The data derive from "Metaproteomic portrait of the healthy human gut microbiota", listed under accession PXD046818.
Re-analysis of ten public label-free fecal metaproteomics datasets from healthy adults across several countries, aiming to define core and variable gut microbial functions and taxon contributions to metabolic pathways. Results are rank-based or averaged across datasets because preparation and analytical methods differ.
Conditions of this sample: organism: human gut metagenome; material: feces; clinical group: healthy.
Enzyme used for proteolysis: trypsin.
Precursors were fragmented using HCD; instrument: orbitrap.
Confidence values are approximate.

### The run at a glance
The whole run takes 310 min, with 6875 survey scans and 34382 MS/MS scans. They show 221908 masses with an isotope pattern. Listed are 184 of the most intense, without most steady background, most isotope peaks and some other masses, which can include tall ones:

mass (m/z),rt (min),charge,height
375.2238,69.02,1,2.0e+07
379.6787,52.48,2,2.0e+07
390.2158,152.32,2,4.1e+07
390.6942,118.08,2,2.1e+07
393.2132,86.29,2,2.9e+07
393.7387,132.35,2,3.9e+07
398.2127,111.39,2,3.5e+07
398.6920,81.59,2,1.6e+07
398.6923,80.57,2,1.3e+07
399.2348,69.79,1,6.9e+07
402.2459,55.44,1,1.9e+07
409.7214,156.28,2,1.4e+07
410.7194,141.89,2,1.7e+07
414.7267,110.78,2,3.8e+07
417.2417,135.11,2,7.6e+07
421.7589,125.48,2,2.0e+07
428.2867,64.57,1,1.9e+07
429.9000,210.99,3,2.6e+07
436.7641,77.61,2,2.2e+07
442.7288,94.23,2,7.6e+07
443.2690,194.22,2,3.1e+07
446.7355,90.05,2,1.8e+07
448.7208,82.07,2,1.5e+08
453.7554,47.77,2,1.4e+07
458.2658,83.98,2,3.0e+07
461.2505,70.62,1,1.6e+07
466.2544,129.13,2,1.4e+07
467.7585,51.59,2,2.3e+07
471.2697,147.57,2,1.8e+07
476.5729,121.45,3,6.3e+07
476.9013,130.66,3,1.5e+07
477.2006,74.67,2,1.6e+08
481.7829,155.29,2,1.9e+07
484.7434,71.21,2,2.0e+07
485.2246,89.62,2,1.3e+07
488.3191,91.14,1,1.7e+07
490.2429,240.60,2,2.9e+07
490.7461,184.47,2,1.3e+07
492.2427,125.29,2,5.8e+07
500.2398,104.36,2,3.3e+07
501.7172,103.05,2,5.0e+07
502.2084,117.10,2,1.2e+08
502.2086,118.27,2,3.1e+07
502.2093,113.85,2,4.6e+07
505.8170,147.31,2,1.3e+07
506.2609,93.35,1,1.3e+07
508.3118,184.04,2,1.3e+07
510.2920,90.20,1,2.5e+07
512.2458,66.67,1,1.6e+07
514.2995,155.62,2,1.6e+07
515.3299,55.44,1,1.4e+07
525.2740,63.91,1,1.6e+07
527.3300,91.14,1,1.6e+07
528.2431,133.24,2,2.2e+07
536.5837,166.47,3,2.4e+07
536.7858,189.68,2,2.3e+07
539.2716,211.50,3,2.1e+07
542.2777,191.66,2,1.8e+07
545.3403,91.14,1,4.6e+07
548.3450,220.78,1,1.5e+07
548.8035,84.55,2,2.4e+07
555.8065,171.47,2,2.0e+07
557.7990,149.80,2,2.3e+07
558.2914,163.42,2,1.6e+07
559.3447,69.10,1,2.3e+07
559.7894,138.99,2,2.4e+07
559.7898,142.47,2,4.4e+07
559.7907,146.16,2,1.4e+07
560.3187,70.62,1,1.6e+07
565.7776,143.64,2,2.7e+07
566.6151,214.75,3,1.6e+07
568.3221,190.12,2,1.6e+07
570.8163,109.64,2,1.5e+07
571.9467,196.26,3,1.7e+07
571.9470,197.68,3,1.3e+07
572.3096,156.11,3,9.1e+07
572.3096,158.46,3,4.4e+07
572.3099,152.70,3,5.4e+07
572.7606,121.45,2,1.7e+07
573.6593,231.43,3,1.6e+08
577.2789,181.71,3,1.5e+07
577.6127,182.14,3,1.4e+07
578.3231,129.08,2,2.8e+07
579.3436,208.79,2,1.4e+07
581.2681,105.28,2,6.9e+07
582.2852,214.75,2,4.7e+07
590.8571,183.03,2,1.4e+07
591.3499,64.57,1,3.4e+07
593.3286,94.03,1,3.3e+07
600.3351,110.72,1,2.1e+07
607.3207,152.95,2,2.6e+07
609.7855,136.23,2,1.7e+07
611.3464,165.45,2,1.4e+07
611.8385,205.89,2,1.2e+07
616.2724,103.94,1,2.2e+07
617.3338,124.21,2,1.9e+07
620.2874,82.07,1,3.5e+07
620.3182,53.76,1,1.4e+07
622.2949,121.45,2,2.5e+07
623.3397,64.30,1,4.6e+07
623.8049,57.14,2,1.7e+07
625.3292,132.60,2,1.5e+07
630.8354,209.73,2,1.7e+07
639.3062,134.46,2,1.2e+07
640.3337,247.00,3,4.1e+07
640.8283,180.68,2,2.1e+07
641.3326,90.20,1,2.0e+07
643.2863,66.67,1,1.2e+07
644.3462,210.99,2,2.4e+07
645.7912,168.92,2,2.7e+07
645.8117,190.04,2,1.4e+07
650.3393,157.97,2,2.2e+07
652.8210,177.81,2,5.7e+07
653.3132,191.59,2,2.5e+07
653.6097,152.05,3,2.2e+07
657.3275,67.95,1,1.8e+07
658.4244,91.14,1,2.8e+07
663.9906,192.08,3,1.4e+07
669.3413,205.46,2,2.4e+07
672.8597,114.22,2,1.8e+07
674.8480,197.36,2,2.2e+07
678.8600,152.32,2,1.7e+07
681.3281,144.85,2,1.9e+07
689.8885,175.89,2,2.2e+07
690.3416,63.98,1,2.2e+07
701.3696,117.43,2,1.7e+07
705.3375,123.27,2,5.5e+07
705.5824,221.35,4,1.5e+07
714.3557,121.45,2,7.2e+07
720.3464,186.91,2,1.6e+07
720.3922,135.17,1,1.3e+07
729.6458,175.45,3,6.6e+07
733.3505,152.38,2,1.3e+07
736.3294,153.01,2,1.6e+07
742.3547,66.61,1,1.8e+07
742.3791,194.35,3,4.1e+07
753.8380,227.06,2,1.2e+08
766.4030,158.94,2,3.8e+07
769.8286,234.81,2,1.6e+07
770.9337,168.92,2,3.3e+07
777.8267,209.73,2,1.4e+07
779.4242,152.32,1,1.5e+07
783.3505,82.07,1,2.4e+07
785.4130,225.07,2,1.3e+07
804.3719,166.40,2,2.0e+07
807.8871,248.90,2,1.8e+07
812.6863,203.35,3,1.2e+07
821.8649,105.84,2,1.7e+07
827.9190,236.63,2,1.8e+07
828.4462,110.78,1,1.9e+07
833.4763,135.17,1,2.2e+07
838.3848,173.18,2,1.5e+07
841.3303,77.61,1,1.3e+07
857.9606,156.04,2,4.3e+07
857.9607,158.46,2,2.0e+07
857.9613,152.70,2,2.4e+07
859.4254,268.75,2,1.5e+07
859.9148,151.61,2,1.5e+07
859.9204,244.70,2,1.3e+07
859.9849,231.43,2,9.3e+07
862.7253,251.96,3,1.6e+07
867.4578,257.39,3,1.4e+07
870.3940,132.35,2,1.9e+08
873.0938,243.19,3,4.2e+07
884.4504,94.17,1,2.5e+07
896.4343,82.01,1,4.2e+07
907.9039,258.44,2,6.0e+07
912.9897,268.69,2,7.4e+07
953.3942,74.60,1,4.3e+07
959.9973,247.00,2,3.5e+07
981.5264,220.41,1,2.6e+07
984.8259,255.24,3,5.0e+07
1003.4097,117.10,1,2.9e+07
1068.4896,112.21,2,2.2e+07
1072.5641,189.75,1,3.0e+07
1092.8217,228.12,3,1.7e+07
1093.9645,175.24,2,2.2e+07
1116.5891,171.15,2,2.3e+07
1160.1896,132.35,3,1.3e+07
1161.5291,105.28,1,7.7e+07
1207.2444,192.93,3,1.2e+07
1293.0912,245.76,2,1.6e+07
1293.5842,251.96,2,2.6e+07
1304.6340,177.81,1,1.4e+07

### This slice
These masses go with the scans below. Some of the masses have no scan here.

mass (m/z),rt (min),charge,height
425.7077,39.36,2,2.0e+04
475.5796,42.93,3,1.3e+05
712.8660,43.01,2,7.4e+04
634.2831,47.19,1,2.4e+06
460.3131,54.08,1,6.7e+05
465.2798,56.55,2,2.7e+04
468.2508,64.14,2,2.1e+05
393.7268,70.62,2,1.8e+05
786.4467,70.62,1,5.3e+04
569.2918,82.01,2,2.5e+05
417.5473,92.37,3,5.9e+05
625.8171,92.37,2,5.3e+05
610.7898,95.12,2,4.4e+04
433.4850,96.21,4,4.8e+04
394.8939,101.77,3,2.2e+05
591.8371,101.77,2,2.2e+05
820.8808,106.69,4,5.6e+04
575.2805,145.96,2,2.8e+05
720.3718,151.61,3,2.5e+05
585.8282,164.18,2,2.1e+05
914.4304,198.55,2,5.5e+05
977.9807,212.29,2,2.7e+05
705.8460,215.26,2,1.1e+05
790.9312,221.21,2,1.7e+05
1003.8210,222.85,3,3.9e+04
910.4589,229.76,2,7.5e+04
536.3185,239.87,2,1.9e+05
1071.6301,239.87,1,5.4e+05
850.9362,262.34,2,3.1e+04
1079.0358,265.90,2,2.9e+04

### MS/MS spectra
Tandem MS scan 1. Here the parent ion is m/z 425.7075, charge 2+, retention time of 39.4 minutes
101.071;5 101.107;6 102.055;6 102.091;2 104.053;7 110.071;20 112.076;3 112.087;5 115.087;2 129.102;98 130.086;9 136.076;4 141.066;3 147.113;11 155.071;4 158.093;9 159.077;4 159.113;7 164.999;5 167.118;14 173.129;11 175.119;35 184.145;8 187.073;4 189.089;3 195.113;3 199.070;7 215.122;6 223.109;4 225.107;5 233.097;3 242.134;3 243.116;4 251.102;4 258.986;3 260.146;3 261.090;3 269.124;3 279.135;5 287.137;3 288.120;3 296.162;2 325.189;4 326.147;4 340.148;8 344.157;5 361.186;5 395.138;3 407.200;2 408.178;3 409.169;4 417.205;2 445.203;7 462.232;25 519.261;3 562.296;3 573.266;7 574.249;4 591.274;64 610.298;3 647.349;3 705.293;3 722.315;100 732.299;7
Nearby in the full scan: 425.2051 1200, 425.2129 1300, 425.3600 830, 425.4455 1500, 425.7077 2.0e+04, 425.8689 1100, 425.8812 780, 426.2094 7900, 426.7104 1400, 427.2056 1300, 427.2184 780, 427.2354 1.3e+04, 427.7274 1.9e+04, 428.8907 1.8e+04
Sequence: KMETGER
Estimated probability: 99%
Annotated peaks: y(1) 175.119; y(3) 361.186; y(4) 462.232; y(5) 591.274; y(6) 722.315; b(2) 260.146; y(1)-NH3 158.093; y(2)-NH3 287.137; y(3)-NH3 344.157; y(4)-NH3 445.203; y(4)-NH3 2+ 223.109; y(5)-H2O 573.266; y(5)-NH3 574.249; y(6)-NH3 705.293; b(2)-H2O 242.134; b(2)-NH3 243.116; a(1) 101.107; TG-H2O internal 141.066; TG internal 159.077; GE internal 187.073; ME-CO internal 233.097; ME internal 261.090; ETG internal 288.120; Imm-E 102.055; Imm-M 104.053; Imm-R-NH3 112.087

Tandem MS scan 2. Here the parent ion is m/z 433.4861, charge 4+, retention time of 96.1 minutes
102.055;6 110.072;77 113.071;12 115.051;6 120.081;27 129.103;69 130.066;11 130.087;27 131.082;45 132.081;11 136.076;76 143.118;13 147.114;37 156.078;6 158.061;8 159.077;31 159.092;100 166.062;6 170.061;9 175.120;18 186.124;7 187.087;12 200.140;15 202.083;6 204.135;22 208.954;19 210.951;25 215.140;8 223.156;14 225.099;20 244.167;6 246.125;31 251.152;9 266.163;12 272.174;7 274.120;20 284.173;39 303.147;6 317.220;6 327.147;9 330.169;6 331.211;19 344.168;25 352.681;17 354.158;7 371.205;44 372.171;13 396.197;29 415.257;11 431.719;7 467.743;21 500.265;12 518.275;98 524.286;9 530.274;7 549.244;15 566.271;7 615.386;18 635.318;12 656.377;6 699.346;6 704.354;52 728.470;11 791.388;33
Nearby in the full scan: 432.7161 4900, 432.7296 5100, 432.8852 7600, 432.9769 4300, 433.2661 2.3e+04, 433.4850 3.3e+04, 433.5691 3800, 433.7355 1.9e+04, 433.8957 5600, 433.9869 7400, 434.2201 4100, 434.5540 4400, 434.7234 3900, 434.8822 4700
Sequence: unknown

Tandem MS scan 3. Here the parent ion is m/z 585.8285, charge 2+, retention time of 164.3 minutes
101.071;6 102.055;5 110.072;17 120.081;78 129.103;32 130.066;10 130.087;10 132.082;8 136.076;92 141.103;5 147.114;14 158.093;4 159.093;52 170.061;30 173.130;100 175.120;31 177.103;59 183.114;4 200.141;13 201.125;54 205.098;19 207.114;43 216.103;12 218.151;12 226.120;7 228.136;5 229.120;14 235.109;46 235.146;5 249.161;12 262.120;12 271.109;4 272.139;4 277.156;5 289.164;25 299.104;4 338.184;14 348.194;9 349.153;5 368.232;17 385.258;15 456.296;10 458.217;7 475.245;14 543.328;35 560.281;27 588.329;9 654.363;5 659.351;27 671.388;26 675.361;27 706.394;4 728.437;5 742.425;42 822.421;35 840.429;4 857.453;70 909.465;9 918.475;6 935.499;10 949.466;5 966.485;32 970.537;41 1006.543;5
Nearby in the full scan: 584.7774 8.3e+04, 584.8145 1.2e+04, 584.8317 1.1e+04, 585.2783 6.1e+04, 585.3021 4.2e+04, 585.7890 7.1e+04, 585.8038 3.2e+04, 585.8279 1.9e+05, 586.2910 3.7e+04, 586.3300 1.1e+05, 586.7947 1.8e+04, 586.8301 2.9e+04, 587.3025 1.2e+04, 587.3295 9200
Sequence: SLLDAQSAPLR
Estimated probability: 99%
Annotated peaks: y(1) 175.120; y(3) 385.258; y(4) 456.296; y(5) 543.328; y(6) 671.388; y(7) 742.425; y(8) 857.453; y(9) 970.537; b(2) 201.125; y(1)-NH3 158.093; y(3)-NH3 368.232; y(6)-NH3 654.363; y(8)-NH3 840.429; b(2)-H2O 183.114; a(2) 173.130; Imm-Q 101.071

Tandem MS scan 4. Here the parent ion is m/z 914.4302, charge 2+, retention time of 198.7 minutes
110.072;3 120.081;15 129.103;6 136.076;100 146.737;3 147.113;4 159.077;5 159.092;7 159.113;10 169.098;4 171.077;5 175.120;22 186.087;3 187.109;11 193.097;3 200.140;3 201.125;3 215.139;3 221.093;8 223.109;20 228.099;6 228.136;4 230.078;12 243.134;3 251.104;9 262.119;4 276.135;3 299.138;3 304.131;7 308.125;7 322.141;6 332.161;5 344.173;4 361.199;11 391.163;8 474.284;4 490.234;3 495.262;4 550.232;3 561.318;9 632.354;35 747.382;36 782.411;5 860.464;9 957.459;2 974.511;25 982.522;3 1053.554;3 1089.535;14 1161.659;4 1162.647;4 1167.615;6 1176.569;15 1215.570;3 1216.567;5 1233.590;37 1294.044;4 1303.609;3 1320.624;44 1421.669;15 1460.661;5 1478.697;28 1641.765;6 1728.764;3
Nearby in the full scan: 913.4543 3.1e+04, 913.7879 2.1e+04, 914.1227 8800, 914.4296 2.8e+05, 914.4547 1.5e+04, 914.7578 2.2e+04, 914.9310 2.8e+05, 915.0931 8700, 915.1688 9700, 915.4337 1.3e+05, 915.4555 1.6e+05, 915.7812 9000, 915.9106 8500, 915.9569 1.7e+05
Sequence: VSYGTSGSDNIDASLWR
Estimated probability: 99%
Annotated peaks: y(1) 175.120; y(2) 361.199; y(3) 474.284; y(4) 561.318; y(5) 632.354; y(6) 747.382; y(7) 860.464; y(8) 974.511; y(9) 1089.535; y(10) 1176.569; y(11) 1233.590; y(12) 1320.624; y(13) 1421.669; y(14) 1478.697; y(15) 1641.765; b(2) 187.109; y(2)-NH3 344.173; y(11)-H2O 1215.570; y(11)-NH3 1216.567; b(2)-H2O 169.098; b(3)-H2O 332.161; b(5)-H2O 490.234; a(2) 159.113; GT internal 159.077; YG-CO internal 193.097; NI-CO internal 200.140; SL internal 201.125; YG internal 221.093; SY-CO internal 223.109; NI internal 228.136; DN internal 230.078; SY internal 251.104; YGT-H2O internal 304.131; SYG internal 308.125; YGT internal 322.141; Imm-Y 136.076; Imm-W 159.092

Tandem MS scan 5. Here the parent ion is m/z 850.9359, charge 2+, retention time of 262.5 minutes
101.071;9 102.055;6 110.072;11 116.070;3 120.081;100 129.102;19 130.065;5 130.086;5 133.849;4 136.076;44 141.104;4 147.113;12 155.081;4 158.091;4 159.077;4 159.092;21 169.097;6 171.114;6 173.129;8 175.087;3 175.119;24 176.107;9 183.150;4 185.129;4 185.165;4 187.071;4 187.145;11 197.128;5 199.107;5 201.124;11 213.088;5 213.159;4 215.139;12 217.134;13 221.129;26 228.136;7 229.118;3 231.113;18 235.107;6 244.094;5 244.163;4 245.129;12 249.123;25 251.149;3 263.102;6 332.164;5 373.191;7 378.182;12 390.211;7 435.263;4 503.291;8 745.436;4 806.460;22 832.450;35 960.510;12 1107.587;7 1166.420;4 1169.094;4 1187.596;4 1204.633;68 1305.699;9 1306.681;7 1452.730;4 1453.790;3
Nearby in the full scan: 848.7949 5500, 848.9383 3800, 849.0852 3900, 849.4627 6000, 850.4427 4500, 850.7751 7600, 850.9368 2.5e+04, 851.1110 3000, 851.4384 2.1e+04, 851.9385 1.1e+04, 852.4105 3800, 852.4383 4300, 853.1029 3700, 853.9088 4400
Sequence: FTFTPFQSLELGASR
Estimated probability: 99%
Annotated peaks: y(1) 175.119; y(4) 390.211; y(5) 503.291; y(8) 832.450; y(9) 960.510; y(10) 1107.587; y(11) 1204.633; y(12) 1305.699; y(13) 1452.730; b(2) 249.123; y(1)-NH3 158.091; y(2)-NH3 245.129; y(11)-NH3 1187.596; b(2)-H2O 231.113; b(3)-H2O 378.182; a(2) 221.129; AS internal 159.077; LG internal 171.114; SL-CO internal 173.129; TP internal 199.107; SL internal 201.124; Imm-Q 101.071; Imm-E 102.055; Imm-F 120.081

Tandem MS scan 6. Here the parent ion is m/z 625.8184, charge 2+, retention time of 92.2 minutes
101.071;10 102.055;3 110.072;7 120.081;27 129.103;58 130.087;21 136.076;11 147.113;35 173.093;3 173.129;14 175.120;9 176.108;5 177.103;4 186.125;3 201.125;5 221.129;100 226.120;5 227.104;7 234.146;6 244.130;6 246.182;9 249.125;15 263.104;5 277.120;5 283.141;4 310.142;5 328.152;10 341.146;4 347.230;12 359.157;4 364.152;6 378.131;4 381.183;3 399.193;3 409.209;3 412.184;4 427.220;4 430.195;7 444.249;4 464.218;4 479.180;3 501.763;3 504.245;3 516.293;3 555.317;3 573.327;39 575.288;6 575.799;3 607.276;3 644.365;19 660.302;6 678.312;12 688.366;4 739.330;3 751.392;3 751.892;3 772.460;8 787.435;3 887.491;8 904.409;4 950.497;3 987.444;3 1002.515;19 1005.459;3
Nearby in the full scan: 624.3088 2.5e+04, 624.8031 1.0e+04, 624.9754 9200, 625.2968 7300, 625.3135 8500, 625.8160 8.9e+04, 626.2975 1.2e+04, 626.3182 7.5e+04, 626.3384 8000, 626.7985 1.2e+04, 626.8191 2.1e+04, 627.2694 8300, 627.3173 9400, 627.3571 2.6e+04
Sequence: TFDDKAPETVK
Estimated probability: 99%
Annotated peaks: y(1) 147.113; y(2) 246.182; y(3) 347.230; y(5) 573.327; y(6) 644.365; y(7) 772.460; y(8) 887.491; y(8) 2+ 444.249; y(9) 1002.515; y(9) 2+ 501.763; b(2) 249.125; b(3) 364.152; b(4) 479.180; b(5) 607.276; b(6) 678.312; b(8) 904.409; b(9) 1005.459; y(1)-H2O 129.103; y(1)-NH3 130.087; y(5)-H2O 555.317; b(6)-H2O 660.302; b(9)-H2O 987.444; a(2) 221.129; TV-CO internal 173.129; TV internal 201.125; PE internal 227.104; DK internal 244.130; FD internal 263.104; PET-H2O internal 310.142; PET internal 328.152; DDK internal 359.157; FDD internal 378.131; APET internal 399.193; PETV internal 427.220; DDKA internal 430.195; Imm-E 102.055; Imm-F 120.081
Likely co-fragmented peptide: DGKYVLAGEGNK [z=2] - b(4) 464.218; y(5) 504.245; y(7) 688.366; y(8) 787.435; y(9) 950.497

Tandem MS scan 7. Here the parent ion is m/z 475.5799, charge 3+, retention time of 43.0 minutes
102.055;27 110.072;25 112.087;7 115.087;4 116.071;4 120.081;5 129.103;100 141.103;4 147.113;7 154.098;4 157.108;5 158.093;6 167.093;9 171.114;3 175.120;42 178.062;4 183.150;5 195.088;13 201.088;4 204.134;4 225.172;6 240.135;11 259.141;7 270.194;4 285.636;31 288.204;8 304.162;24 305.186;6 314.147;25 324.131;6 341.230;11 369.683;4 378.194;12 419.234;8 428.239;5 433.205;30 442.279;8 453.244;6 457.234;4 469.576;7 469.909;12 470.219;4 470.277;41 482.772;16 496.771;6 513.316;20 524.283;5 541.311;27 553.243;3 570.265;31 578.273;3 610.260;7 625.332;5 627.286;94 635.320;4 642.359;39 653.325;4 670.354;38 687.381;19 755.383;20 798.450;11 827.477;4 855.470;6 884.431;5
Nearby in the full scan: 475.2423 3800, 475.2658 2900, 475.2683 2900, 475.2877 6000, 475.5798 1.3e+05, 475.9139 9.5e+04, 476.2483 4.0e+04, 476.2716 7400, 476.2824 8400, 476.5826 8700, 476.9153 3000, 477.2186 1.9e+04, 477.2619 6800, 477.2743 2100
Sequence: RIAEAEKGHEER
Estimated probability: 99%
Annotated peaks: y(1) 175.120; y(2) 304.162; y(3) 433.205; y(4) 570.265; y(4) 2+ 285.636; y(5) 627.286; y(5) 2+ 314.147; y(6) 755.383; y(6) 2+ 378.194; y(7) 884.431; y(10) 2+ 578.273; b(2) 270.194; b(3) 341.230; b(4) 470.277; b(5) 541.311; b(6) 670.354; b(7) 798.450; b(8) 855.470; b(8) 2+ 428.239; b(9) 2+ 496.771; y(1)-H2O 157.108; y(1)-NH3 158.093; y(4)-NH3 553.243; y(5)-NH3 610.260; y(6)-NH3 2+ 369.683; b(4)-NH3 453.244; b(5)-NH3 524.283; b(6)-NH3 653.325; b(8)-H2O 2+ 419.234; a(4) 442.279; a(5) 513.316; a(6) 642.359; a(8) 827.477; precursor-H2O 3+ 469.576; precursor-NH3 3+ 469.909; GH-CO internal 167.093; GH internal 195.088; AE internal 201.088; GHE internal 324.131; Imm-E 102.055; Imm-H 110.072; Imm-R-NH3 112.087

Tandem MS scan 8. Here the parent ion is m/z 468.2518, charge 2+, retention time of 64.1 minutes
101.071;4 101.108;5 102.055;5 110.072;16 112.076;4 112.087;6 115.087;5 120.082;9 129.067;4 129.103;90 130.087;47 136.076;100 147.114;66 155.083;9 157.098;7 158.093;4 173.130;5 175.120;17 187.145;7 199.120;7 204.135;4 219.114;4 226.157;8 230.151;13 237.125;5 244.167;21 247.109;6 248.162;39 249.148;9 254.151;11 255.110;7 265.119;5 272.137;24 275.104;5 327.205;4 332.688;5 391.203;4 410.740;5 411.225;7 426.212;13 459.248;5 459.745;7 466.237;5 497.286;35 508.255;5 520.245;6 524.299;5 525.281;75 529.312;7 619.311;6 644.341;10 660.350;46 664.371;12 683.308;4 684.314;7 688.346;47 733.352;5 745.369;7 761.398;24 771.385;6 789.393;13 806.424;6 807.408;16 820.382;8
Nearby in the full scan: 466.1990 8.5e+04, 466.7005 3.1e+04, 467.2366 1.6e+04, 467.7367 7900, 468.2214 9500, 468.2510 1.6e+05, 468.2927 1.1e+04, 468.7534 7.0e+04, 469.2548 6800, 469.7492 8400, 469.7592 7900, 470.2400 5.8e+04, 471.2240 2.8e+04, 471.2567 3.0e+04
Sequence: N(+0.98)RPGVYTK
Estimated probability: 99%
Annotated peaks: y(1) 147.114; y(2) 248.162; y(3) 411.225; y(6) 664.371; y(6) 2+ 332.688; y(7) 2+ 410.740; b(2) 272.137; b(4) 426.212; b(5) 525.281; b(6) 688.346; b(7) 789.393; y(1)-H2O 129.103; y(1)-NH3 130.087; y(2)-H2O 230.151; b(2)-NH3 255.110; b(5)-NH3 508.255; b(7)-H2O 771.385; a(5) 497.286; a(6) 660.350; a(7) 761.398; precursor-H2O 2+ 459.248; precursor-NH3 2+ 459.745; PG internal 155.083; GV internal 157.098; YT-CO internal 237.125; YT-H2O internal 247.109; PGV internal 254.151; YT internal 265.119; Imm-K 101.108; Imm-R-NH3 112.087; Imm-Y 136.076

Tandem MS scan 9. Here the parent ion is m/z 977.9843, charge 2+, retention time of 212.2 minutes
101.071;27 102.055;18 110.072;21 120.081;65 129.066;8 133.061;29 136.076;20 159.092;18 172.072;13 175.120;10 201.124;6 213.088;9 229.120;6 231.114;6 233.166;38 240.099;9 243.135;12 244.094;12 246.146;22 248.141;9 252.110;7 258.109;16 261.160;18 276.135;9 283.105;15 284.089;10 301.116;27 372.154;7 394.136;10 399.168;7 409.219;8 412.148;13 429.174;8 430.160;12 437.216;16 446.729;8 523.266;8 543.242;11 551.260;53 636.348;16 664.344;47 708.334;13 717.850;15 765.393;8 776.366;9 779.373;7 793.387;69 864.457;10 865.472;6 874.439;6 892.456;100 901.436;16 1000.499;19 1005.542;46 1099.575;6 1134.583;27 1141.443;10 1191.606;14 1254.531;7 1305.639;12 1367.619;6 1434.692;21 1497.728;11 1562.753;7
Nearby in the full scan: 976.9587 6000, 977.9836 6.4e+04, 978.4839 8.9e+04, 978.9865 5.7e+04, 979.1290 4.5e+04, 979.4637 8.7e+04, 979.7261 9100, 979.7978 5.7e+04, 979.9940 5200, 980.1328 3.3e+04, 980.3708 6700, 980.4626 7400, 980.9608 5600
Sequence: LGEHNIEVLEGNEQFIN
Estimated probability: 99%
Annotated peaks: y(1) 133.061; y(2) 246.146; b(4) 437.216; b(5) 551.260; b(6) 664.344; b(7) 793.387; b(8) 892.456; b(8) 2+ 446.729; b(9) 1005.542; b(10) 1134.583; b(11) 1191.606; b(12) 1305.639; b(13) 1434.692; b(13) 2+ 717.850; b(14) 1562.753; y(2)-NH3 229.120; b(7)-NH3 776.366; b(8)-H2O 874.439; a(4) 409.219; a(5) 523.266; a(6) 636.348; a(7) 765.393; a(8) 864.457; GN internal 172.072; FI-CO internal 233.166; EQ-H2O internal 240.099; IE internal 243.135; NE internal 244.094; QF-CO internal 248.141; HN internal 252.110; EQ internal 258.109; FI internal 261.160; QF internal 276.135; EGN-H2O internal 283.105; EGN internal 301.116; NEQ internal 372.154; GNEQ internal 429.174; EGNE internal 430.160; Imm-Q 101.071; Imm-E 102.055; Imm-H 110.072; Imm-F 120.081

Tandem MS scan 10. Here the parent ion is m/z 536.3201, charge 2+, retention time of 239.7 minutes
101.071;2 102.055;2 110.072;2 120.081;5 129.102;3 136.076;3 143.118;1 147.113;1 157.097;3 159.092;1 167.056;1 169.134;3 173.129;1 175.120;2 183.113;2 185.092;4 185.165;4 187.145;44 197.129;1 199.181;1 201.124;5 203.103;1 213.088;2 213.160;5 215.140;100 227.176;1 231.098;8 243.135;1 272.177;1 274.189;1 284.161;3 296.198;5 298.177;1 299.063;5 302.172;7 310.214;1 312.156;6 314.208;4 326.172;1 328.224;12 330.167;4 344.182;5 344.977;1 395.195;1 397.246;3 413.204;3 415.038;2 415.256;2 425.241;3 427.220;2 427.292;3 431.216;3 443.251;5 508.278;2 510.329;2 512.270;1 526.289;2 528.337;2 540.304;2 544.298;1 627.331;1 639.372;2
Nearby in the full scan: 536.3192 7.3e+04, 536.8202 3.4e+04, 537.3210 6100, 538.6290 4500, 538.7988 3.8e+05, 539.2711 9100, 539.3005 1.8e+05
Sequence: TIIVTELSPV
Estimated probability: 99%
Annotated peaks: y(3) 302.172; y(4) 415.256; y(5) 544.298; b(2) 215.140; b(3) 328.224; b(4) 427.292; b(5) 528.337; y(3)-H2O 284.161; y(4)-H2O 397.246; y(5)-H2O 526.289; y(6)-H2O 627.331; b(2)-H2O 197.129; b(3)-H2O 310.214; b(5)-H2O 510.329; b(6)-H2O 639.372; a(2) 187.145; SP-CO internal 157.097; VT-CO internal 173.129; VT-H2O internal 183.113; SP internal 185.092; IV-CO internal 185.165; II-CO internal 199.181; VT internal 201.124; TE-CO internal 203.103; TE-H2O internal 213.088; IV internal 213.160; II internal 227.176; TE internal 231.098; EL internal 243.135; IVT-H2O internal 296.198; LSP internal 298.177; VTE-H2O internal 312.156; IVT internal 314.208; TEL-H2O internal 326.172; VTE internal 330.167; TEL internal 344.182; ELSP internal 427.220; TELS internal 431.216; IVTE internal 443.251; Imm-E 102.055

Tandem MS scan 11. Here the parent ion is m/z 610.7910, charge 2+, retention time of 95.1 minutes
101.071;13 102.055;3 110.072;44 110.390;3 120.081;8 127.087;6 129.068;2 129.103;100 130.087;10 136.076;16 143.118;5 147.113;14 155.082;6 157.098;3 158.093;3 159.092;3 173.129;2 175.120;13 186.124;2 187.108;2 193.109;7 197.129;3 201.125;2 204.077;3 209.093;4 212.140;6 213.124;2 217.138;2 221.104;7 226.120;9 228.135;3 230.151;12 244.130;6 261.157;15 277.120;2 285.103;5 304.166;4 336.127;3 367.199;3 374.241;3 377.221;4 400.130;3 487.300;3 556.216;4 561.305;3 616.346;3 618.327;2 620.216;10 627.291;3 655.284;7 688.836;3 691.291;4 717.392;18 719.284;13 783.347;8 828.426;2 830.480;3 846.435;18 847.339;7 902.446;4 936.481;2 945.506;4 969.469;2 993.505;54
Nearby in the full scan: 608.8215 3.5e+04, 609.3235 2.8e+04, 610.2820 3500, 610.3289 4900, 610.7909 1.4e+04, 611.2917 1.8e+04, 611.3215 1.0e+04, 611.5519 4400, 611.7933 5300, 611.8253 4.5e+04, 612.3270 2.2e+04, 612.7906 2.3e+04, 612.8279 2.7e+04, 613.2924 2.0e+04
Sequence: HM(+15.99)DYGVQINK
Estimated probability: 99%
Annotated peaks: y(1) 147.113; y(2) 261.157; y(3) 374.241; y(8) 936.481; b(2) 285.103; b(3) 400.130; b(5) 620.216; b(6) 719.284; b(7) 847.339; y(1)-H2O 129.103; y(1)-NH3 130.087; y(2)-NH3 244.130; b(2)-CH4SO 221.104; b(5)-CH4SO 556.216; b(6)-CH4SO 655.284; b(7)-CH4SO 783.347; a(6) 691.291; Imm-Q 101.071; Imm-H 110.072; Imm-Y 136.076

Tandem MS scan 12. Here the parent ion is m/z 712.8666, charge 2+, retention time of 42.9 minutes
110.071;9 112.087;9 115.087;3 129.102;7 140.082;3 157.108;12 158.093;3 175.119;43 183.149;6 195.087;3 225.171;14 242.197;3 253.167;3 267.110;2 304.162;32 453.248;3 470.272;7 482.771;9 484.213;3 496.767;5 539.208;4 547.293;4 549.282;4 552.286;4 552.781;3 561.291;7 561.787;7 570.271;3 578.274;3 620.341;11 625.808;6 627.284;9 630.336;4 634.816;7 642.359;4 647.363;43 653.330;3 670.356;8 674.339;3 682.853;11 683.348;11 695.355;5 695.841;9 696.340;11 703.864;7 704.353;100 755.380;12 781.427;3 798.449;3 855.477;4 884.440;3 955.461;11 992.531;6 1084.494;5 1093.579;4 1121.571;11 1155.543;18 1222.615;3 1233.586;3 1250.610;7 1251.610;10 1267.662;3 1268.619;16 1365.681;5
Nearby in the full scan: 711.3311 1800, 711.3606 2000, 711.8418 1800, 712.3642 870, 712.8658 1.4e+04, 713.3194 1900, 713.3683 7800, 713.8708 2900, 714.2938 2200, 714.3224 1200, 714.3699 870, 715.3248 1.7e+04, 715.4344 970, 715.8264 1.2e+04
Same neutral mass as scan 7, in a different charge state and at about the same time. Shared peaks include scan 7's b(8), b(9) 2+, y(1), y(2), y(4), y(5), y(6) and y(10) 2+.
Sequence: RIAEAEKGHEER
Estimated probability: 99%
Annotated peaks: y(1) 175.119; y(2) 304.162; y(4) 570.271; y(5) 627.284; y(6) 755.380; y(8) 955.461; y(9) 1084.494; y(10) 1155.543; y(10) 2+ 578.274; y(11) 1268.619; y(11) 2+ 634.816; b(4) 470.272; b(6) 670.356; b(7) 798.449; b(8) 855.477; b(9) 992.531; b(9) 2+ 496.767; b(10) 1121.571; b(10) 2+ 561.291; b(11) 1250.610; b(11) 2+ 625.808; y(1)-H2O 157.108; y(1)-NH3 158.093; y(11)-NH3 1251.610; b(2)-NH3 253.167; b(4)-NH3 453.248; b(6)-NH3 653.330; b(7)-NH3 781.427; b(10)-H2O 2+ 552.286; b(10)-NH3 2+ 552.781; b(11)-NH3 1233.586; a(2) 242.197; a(6) 642.359; a(10) 1093.579; a(11) 1222.615; precursor-H2O 2+ 703.864; precursor-NH3 2+ 704.353; GH internal 195.087; HE internal 267.110; Imm-H 110.071; Imm-R-NH3 112.087; b(10) 2+ isotope 561.787

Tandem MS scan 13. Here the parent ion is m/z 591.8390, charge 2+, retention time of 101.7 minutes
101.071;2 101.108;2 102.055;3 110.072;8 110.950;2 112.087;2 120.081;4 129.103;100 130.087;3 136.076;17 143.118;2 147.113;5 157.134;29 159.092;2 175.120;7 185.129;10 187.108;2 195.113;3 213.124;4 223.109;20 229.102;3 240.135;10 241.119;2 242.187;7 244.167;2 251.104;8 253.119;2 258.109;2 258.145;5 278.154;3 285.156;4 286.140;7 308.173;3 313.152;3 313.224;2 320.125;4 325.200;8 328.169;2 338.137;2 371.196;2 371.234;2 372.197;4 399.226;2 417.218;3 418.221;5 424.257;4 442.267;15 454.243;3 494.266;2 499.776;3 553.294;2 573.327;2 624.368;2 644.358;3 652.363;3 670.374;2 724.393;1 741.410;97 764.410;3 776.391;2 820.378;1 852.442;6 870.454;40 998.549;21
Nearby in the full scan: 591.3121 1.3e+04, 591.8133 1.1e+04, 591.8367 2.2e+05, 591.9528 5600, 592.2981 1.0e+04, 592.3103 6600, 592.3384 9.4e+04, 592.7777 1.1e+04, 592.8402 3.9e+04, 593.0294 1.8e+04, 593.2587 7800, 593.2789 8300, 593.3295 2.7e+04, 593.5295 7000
Sequence: ALKEPARPMVA
Estimated probability: 99%
Annotated peaks: y(4) 417.218; y(6) 644.358; y(7) 741.410; y(8) 870.454; y(9) 998.549; y(9) 2+ 499.776; b(2) 185.129; b(3) 313.224; b(4) 442.267; y(8)-H2O 852.442; b(4)-H2O 424.257; a(2) 157.134; PM internal 229.102; KE-H2O internal 240.135; LK internal 242.187; KE internal 258.145; PAR internal 325.200; PMV internal 328.169; EPAR internal 454.243; PARPM internal 553.294; PARPMV internal 652.363; Imm-K 101.108; Imm-E 102.055; Imm-R-NH3 112.087

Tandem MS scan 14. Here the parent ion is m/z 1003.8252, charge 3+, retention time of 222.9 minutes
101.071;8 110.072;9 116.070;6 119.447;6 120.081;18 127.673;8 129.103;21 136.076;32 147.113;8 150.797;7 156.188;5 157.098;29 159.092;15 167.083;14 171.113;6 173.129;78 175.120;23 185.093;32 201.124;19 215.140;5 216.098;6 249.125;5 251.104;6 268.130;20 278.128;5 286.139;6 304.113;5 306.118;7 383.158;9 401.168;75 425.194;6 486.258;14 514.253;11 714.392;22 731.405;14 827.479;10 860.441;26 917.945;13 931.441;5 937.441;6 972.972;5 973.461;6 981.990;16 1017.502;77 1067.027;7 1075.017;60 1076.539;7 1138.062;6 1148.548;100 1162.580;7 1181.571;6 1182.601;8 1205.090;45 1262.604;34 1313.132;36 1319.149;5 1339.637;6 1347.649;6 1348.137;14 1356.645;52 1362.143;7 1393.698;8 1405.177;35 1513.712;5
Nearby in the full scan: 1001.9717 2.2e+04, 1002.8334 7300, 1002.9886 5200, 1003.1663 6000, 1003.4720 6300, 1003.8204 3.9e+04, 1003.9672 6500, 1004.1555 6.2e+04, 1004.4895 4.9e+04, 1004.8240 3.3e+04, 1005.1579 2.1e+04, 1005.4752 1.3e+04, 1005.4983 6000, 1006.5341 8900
Sequence: SLPSTDIFDAQDEEYRESVLPSNVAAR
Estimated probability: 99%
Annotated peaks: y(1) 175.120; y(7) 714.392; y(8) 827.479; y(13) 2+ 731.405; y(15) 2+ 860.441; y(16) 2+ 917.945; y(17) 2+ 981.990; y(18) 2+ 1017.502; y(19) 2+ 1075.017; y(21) 2+ 1205.090; y(22) 2+ 1262.604; y(23) 2+ 1313.132; y(24) 2+ 1356.645; y(25) 2+ 1405.177; b(2) 201.124; b(5) 486.258; b(20) 2+ 1148.548; y(17)-H2O 2+ 972.972; y(17)-NH3 2+ 973.461; y(24)-H2O 2+ 1347.649; y(24)-NH3 2+ 1348.137; a(2) 173.129; PS-CO internal 157.098; PS-H2O internal 167.083; VA internal 171.113; PS internal 185.093; PST-H2O internal 268.130; PST internal 286.139; STD internal 304.113; PSTD internal 401.168; PSTDI internal 514.253; Imm-Q 101.071; Imm-F 120.081; Imm-Y 136.076

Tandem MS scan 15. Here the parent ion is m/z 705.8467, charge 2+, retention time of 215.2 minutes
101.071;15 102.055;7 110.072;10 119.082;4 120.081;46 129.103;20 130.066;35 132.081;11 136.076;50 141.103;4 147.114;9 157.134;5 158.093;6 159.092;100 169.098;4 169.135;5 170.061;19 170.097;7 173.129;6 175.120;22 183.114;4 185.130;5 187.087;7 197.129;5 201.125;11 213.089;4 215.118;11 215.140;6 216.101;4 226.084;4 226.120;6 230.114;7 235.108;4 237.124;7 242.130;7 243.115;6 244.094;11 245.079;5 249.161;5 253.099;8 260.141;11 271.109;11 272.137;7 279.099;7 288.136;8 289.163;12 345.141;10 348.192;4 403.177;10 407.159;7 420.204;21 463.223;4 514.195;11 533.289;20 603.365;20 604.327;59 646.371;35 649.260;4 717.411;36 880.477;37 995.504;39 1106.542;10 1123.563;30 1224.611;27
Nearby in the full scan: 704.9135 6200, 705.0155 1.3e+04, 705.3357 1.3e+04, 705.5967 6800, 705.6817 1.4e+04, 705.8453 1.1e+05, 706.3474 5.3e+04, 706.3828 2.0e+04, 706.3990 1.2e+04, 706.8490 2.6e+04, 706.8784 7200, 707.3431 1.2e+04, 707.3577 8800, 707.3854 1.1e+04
Sequence: WTQDYIAIMGGR
Estimated probability: 99%
Annotated peaks: y(1) 175.120; y(3) 289.163; y(4) 420.204; y(5) 533.289; y(6) 604.327; y(7) 717.411; y(8) 880.477; y(9) 995.504; y(10) 1123.563; y(11) 1224.611; b(2) 288.136; y(1)-NH3 158.093; y(3)-NH3 272.137; y(4)-NH3 403.177; y(10)-NH3 1106.542; b(4)-NH3 514.195; a(2) 260.141; IA-CO internal 157.134; IA internal 185.130; TQ internal 230.114; QD internal 244.094; DY internal 279.099; TQD internal 345.141; YIA internal 348.192; QDY internal 407.159; DYIA internal 463.223; Imm-Q 101.071; Imm-Y 136.076; Imm-W 159.092

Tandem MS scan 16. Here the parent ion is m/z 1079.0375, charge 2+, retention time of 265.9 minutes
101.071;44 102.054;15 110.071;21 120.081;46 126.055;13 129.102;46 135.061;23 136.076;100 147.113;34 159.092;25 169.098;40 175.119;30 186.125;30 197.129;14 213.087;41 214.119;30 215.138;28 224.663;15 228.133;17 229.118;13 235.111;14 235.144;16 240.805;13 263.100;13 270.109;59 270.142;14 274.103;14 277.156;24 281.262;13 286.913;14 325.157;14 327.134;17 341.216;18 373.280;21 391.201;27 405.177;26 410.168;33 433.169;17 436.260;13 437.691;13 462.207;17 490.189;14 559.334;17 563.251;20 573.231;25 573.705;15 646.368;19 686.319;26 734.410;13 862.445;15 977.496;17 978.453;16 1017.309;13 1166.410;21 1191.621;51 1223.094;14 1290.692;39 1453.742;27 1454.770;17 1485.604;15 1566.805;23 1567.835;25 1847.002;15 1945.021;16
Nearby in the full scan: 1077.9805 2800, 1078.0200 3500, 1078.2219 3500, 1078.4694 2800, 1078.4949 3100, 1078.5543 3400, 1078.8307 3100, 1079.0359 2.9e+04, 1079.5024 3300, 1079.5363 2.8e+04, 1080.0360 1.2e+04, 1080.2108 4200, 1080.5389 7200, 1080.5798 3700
Sequence: TGPDGYLYVLTDESSGELLK
Estimated probability: 99%
Annotated peaks: y(1) 147.113; y(3) 373.280; y(5) 559.334; y(6) 646.368; y(8) 862.445; y(9) 977.496; y(11) 1191.621; y(12) 1290.692; y(13) 1453.742; y(14) 1566.805; y(1)-H2O 129.102; b(5)-H2O 410.168; b(6)-H2O 573.231; b(7)-H2O 686.319; a(3) 228.133; GPD internal 270.109; SGE internal 274.103; PDGY internal 433.169; Imm-E 102.054; Imm-Y 136.076

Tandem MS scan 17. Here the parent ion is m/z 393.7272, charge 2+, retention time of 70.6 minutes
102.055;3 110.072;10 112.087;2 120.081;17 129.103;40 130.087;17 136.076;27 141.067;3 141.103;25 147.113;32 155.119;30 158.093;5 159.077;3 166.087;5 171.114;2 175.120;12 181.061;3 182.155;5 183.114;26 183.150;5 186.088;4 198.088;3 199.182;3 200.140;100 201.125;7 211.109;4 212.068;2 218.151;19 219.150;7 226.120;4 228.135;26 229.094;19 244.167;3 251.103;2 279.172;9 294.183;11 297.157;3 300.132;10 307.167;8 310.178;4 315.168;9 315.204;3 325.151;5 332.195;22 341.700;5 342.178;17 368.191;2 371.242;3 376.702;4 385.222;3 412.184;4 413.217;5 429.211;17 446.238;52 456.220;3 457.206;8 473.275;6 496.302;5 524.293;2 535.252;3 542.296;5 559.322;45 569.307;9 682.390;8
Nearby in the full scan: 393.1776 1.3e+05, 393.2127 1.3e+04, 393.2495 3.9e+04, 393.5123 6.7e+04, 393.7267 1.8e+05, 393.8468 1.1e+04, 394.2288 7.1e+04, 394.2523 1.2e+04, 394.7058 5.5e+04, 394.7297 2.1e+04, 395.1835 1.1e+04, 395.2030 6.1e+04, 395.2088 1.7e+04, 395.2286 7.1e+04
Sequence: NLINNAK
Estimated probability: 90%
Annotated peaks: y(1) 147.113; y(2) 218.151; y(3) 332.195; y(4) 446.238; y(5) 559.322; b(2) 228.135; b(5) 569.307; y(1)-H2O 129.103; y(1)-NH3 130.087; y(2)-NH3 201.125; y(3)-NH3 315.168; y(4)-NH3 429.211; y(5)-NH3 542.296; b(2)-NH3 211.109; a(2) 200.140; NA-CO internal 158.093; NA internal 186.088; NN internal 229.094; NNA internal 300.132; INN internal 342.178; INNA internal 413.217

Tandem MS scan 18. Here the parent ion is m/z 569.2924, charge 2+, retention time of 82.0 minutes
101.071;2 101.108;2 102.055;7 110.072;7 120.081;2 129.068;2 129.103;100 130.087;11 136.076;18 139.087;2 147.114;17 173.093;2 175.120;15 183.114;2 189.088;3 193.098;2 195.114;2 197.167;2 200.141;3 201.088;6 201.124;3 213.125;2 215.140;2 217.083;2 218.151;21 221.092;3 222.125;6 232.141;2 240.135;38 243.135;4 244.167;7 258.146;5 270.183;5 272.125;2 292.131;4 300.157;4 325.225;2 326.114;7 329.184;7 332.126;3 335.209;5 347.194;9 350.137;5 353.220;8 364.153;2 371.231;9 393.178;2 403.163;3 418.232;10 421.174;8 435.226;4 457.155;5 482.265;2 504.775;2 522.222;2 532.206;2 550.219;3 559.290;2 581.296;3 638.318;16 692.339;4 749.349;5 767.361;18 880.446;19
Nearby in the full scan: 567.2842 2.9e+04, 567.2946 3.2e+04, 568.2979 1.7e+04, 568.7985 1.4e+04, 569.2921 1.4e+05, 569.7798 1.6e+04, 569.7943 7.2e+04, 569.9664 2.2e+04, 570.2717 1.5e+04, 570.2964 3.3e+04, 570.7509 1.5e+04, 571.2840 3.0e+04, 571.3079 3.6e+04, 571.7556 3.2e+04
Sequence: EKLEGYAEAK
Estimated probability: 99%
Annotated peaks: y(1) 147.114; y(2) 218.151; y(3) 347.194; y(4) 418.232; y(5) 581.296; y(6) 638.318; y(7) 767.361; y(8) 880.446; y(9) 2+ 504.775; b(2) 258.146; b(3) 371.231; y(1)-H2O 129.103; y(1)-NH3 130.087; y(2)-H2O 200.141; y(2)-NH3 201.124; y(3)-H2O 329.184; y(7)-H2O 749.349; b(2)-H2O 240.135; b(3)-H2O 353.220; b(4)-H2O 482.265; a(1) 102.055; AE-CO internal 173.093; GY-CO internal 193.098; AE internal 201.088; LE-CO internal 215.140; GY internal 221.092; LE internal 243.135; AEA internal 272.125; GYA internal 292.131; LEG internal 300.157; EGY-H2O internal 332.126; EGY internal 350.137; YAE internal 364.153; EGYA internal 421.174; Imm-K 101.108; Imm-Y 136.076

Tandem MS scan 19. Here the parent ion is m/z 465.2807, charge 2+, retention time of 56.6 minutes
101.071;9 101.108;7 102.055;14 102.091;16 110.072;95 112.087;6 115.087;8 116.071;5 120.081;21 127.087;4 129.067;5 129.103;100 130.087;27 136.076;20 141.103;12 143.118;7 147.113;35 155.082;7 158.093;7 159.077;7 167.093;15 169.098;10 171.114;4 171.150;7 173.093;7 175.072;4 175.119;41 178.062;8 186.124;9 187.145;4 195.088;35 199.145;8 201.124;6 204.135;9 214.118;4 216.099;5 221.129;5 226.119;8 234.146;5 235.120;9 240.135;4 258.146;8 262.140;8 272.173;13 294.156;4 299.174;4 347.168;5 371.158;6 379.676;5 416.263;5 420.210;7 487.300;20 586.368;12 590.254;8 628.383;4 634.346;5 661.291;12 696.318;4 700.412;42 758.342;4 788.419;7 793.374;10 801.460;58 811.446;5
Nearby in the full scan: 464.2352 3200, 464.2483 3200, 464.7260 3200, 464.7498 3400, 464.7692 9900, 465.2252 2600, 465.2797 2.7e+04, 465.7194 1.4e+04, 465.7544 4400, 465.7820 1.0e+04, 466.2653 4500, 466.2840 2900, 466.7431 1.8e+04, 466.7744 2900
Sequence: KTNVAQIR
Estimated probability: 99%
Annotated peaks: y(1) 175.119; y(3) 416.263; y(4) 487.300; y(5) 586.368; y(6) 700.412; y(7) 801.460; y(1)-NH3 158.093; a(1) 101.108; VAQ internal 299.174; Imm-Q 101.071; Imm-R-NH3 112.087

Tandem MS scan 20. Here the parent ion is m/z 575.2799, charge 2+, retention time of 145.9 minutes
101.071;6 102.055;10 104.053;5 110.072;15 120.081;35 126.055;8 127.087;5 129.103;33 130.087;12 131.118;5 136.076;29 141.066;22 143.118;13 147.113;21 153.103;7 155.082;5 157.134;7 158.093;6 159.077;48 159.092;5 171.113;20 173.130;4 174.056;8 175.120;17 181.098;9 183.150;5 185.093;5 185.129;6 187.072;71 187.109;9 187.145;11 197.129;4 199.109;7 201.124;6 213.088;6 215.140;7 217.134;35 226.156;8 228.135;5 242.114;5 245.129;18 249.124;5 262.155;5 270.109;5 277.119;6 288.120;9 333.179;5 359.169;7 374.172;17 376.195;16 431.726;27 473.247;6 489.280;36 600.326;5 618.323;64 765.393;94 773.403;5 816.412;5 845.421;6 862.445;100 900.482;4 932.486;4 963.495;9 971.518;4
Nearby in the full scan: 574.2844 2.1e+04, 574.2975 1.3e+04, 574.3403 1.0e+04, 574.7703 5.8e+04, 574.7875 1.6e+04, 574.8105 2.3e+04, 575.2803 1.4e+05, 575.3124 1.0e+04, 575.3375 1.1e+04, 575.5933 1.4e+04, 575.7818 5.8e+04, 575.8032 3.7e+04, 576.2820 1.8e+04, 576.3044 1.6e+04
Sequence: GETPFEINSR
Estimated probability: 99%
Annotated peaks: y(1) 175.120; y(2) 262.155; y(3) 376.195; y(4) 489.280; y(5) 618.323; y(6) 765.393; y(7) 862.445; y(7) 2+ 431.726; y(8) 963.495; b(2) 187.072; b(3) 288.120; y(1)-NH3 158.093; y(3)-NH3 359.169; y(7)-NH3 845.421; y(8)-H2O 2+ 473.247; b(3)-H2O 270.109; a(2) 159.077; TP-CO internal 171.113; TP-H2O internal 181.098; TP internal 199.109; PF-CO internal 217.134; IN internal 228.135; PF internal 245.129; FE-CO internal 249.124; FE internal 277.119; PFE internal 374.172; Imm-E 102.055; Imm-F 120.081

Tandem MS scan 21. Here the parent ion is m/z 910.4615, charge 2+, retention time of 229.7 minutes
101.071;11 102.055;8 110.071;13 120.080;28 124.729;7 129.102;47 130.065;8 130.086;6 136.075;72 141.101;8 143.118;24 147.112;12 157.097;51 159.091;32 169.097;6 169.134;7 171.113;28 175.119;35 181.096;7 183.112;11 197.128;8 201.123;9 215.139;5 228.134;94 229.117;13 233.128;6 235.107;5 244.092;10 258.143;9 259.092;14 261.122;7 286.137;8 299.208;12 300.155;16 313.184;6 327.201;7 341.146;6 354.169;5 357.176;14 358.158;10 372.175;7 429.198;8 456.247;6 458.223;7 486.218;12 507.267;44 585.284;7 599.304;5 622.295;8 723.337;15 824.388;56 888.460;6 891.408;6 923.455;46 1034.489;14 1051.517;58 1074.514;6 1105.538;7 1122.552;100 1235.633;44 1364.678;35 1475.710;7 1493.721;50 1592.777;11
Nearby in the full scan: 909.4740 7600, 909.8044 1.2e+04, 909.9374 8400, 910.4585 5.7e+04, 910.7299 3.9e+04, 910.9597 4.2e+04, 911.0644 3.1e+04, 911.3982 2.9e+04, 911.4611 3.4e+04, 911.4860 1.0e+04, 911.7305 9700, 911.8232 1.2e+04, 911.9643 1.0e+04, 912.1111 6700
Sequence: GVAVEELAQVTTDNFAR
Estimated probability: 99%
Annotated peaks: y(1) 175.119; y(4) 507.267; y(5) 622.295; y(6) 723.337; y(7) 824.388; y(8) 923.455; y(9) 1051.517; y(10) 1122.552; y(11) 1235.633; y(12) 1364.678; y(13) 1493.721; y(14) 1592.777; b(2) 157.097; b(3) 228.134; b(4) 327.201; b(5) 456.247; b(6) 585.284; y(9)-NH3 1034.489; y(13)-H2O 1475.710; a(2) 129.102; a(4) 299.208; VA-CO internal 143.118; VA internal 171.113; VT-H2O internal 183.112; VT internal 201.123; VE internal 229.117; EE internal 259.092; AVE internal 300.155; LAQ internal 313.184; VEE internal 358.158; EEL internal 372.175; AVEE internal 429.198; Imm-Q 101.071; Imm-E 102.055; Imm-F 120.080

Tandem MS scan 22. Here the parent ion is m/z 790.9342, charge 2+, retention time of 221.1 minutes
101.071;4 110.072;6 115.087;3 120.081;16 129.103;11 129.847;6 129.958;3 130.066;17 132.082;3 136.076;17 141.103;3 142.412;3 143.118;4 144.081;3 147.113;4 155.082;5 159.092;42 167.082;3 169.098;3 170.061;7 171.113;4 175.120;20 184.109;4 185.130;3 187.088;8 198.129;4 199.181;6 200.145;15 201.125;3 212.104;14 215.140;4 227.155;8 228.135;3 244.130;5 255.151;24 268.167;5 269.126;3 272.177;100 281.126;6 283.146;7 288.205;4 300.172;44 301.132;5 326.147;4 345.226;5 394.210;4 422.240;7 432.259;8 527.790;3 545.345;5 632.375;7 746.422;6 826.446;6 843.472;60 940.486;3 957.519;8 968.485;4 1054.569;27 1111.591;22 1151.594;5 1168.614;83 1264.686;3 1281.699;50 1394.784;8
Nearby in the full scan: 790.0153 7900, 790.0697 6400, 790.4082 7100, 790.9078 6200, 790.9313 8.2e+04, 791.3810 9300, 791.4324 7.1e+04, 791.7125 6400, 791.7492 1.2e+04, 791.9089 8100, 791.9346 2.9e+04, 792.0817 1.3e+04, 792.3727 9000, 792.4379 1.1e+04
Sequence: WLIGGPNPNSLSGIR
Estimated probability: 99%
Annotated peaks: y(1) 175.120; y(2) 288.205; y(3) 345.226; y(4) 432.259; y(5) 545.345; y(6) 632.375; y(7) 746.422; y(8) 843.472; y(8) 2+ 422.240; y(9) 957.519; y(10) 1054.569; y(10) 2+ 527.790; y(11) 1111.591; y(12) 1168.614; y(13) 1281.699; y(14) 1394.784; b(2) 300.172; y(8)-NH3 826.446; y(9)-NH3 940.486; y(12)-NH3 1151.594; a(2) 272.177; IG-CO internal 143.118; GP internal 155.082; IG internal 171.113; PN-CO internal 184.109; SL internal 201.125; PN internal 212.104; IGG internal 228.135; GPN internal 269.126; NPN internal 326.147; Imm-W 159.092

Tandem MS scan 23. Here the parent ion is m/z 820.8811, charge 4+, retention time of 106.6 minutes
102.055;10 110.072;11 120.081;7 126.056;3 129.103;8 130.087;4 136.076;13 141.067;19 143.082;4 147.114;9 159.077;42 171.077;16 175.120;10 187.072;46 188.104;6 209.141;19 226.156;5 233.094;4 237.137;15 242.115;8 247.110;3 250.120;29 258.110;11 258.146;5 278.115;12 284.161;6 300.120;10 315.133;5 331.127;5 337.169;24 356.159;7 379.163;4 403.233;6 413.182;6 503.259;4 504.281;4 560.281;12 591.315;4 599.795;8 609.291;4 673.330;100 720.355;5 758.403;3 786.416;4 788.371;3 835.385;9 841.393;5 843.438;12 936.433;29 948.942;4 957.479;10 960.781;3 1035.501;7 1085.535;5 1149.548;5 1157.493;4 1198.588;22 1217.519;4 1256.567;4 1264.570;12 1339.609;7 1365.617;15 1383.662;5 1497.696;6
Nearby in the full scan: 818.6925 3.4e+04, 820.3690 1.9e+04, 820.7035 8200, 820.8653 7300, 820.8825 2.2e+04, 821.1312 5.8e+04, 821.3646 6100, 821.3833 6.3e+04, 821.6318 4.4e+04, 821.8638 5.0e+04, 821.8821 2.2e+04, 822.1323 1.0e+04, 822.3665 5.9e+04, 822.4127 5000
Sequence: GEAGSP(+15.99)GIAGPKGEDGKDGSP(+15.99)GEP(+15.99)GANGLP(+15.99)GAAGER
Estimated probability: 35%
Annotated peaks: y(1) 175.120; y(5) 503.259; y(6) 560.281; y(7) 673.330; y(7) 2+ 337.169; y(8) 786.416; y(9) 843.438; y(10) 957.479; y(12) 1085.535; y(13) 1198.588; y(13) 2+ 599.795; y(16) 1497.696; y(30) 2+ 1383.662; b(2) 187.072; b(3) 258.110; b(4) 315.133; b(15) 1339.609; b(21) 2+ 948.942; a(2) 159.077; AA internal 143.082; P(+15.99)G internal 171.077; PK internal 226.156; P(+15.99)GA internal 242.115; P(+15.99)GI internal 284.161; P(+15.99)GE internal 300.120; P(+15.99)GAN internal 356.159; P(+15.99)GANG internal 413.182; Imm-E 102.055

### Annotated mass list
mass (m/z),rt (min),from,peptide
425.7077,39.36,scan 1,KMETGER
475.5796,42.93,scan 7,RIAEAEKGHEER
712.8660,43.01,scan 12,RIAEAEKGHEER
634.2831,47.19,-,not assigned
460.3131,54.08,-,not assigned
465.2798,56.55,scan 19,KTNVAQIR
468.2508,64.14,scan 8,N(+0.98)RPGVYTK
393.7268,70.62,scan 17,NLINNAK
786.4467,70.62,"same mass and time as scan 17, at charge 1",NLINNAK
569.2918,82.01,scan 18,EKLEGYAEAK
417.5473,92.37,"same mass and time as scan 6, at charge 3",TFDDKAPETVK
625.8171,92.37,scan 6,TFDDKAPETVK
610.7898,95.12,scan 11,HM(+15.99)DYGVQINK
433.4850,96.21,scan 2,not assigned
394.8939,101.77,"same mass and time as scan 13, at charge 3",ALKEPARPMVA
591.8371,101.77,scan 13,ALKEPARPMVA
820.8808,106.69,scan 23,GEAGSP(+15.99)GIAGPKGEDGKDGSP(+15.99)GEP(+15.99)GANGLP(+15.99)GAAGER (only a guess)
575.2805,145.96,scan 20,GETPFEINSR
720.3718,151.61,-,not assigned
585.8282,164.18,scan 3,SLLDAQSAPLR
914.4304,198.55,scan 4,VSYGTSGSDNIDASLWR
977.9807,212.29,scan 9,LGEHNIEVLEGNEQFIN
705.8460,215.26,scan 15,WTQDYIAIMGGR
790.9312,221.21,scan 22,WLIGGPNPNSLSGIR
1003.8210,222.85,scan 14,SLPSTDIFDAQDEEYRESVLPSNVAAR
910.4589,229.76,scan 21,GVAVEELAQVTTDNFAR
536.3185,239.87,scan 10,TIIVTELSPV
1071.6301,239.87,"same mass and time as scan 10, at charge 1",TIIVTELSPV
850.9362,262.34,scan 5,FTFTPFQSLELGASR
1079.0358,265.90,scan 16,TGPDGYLYVLTDESSGELLK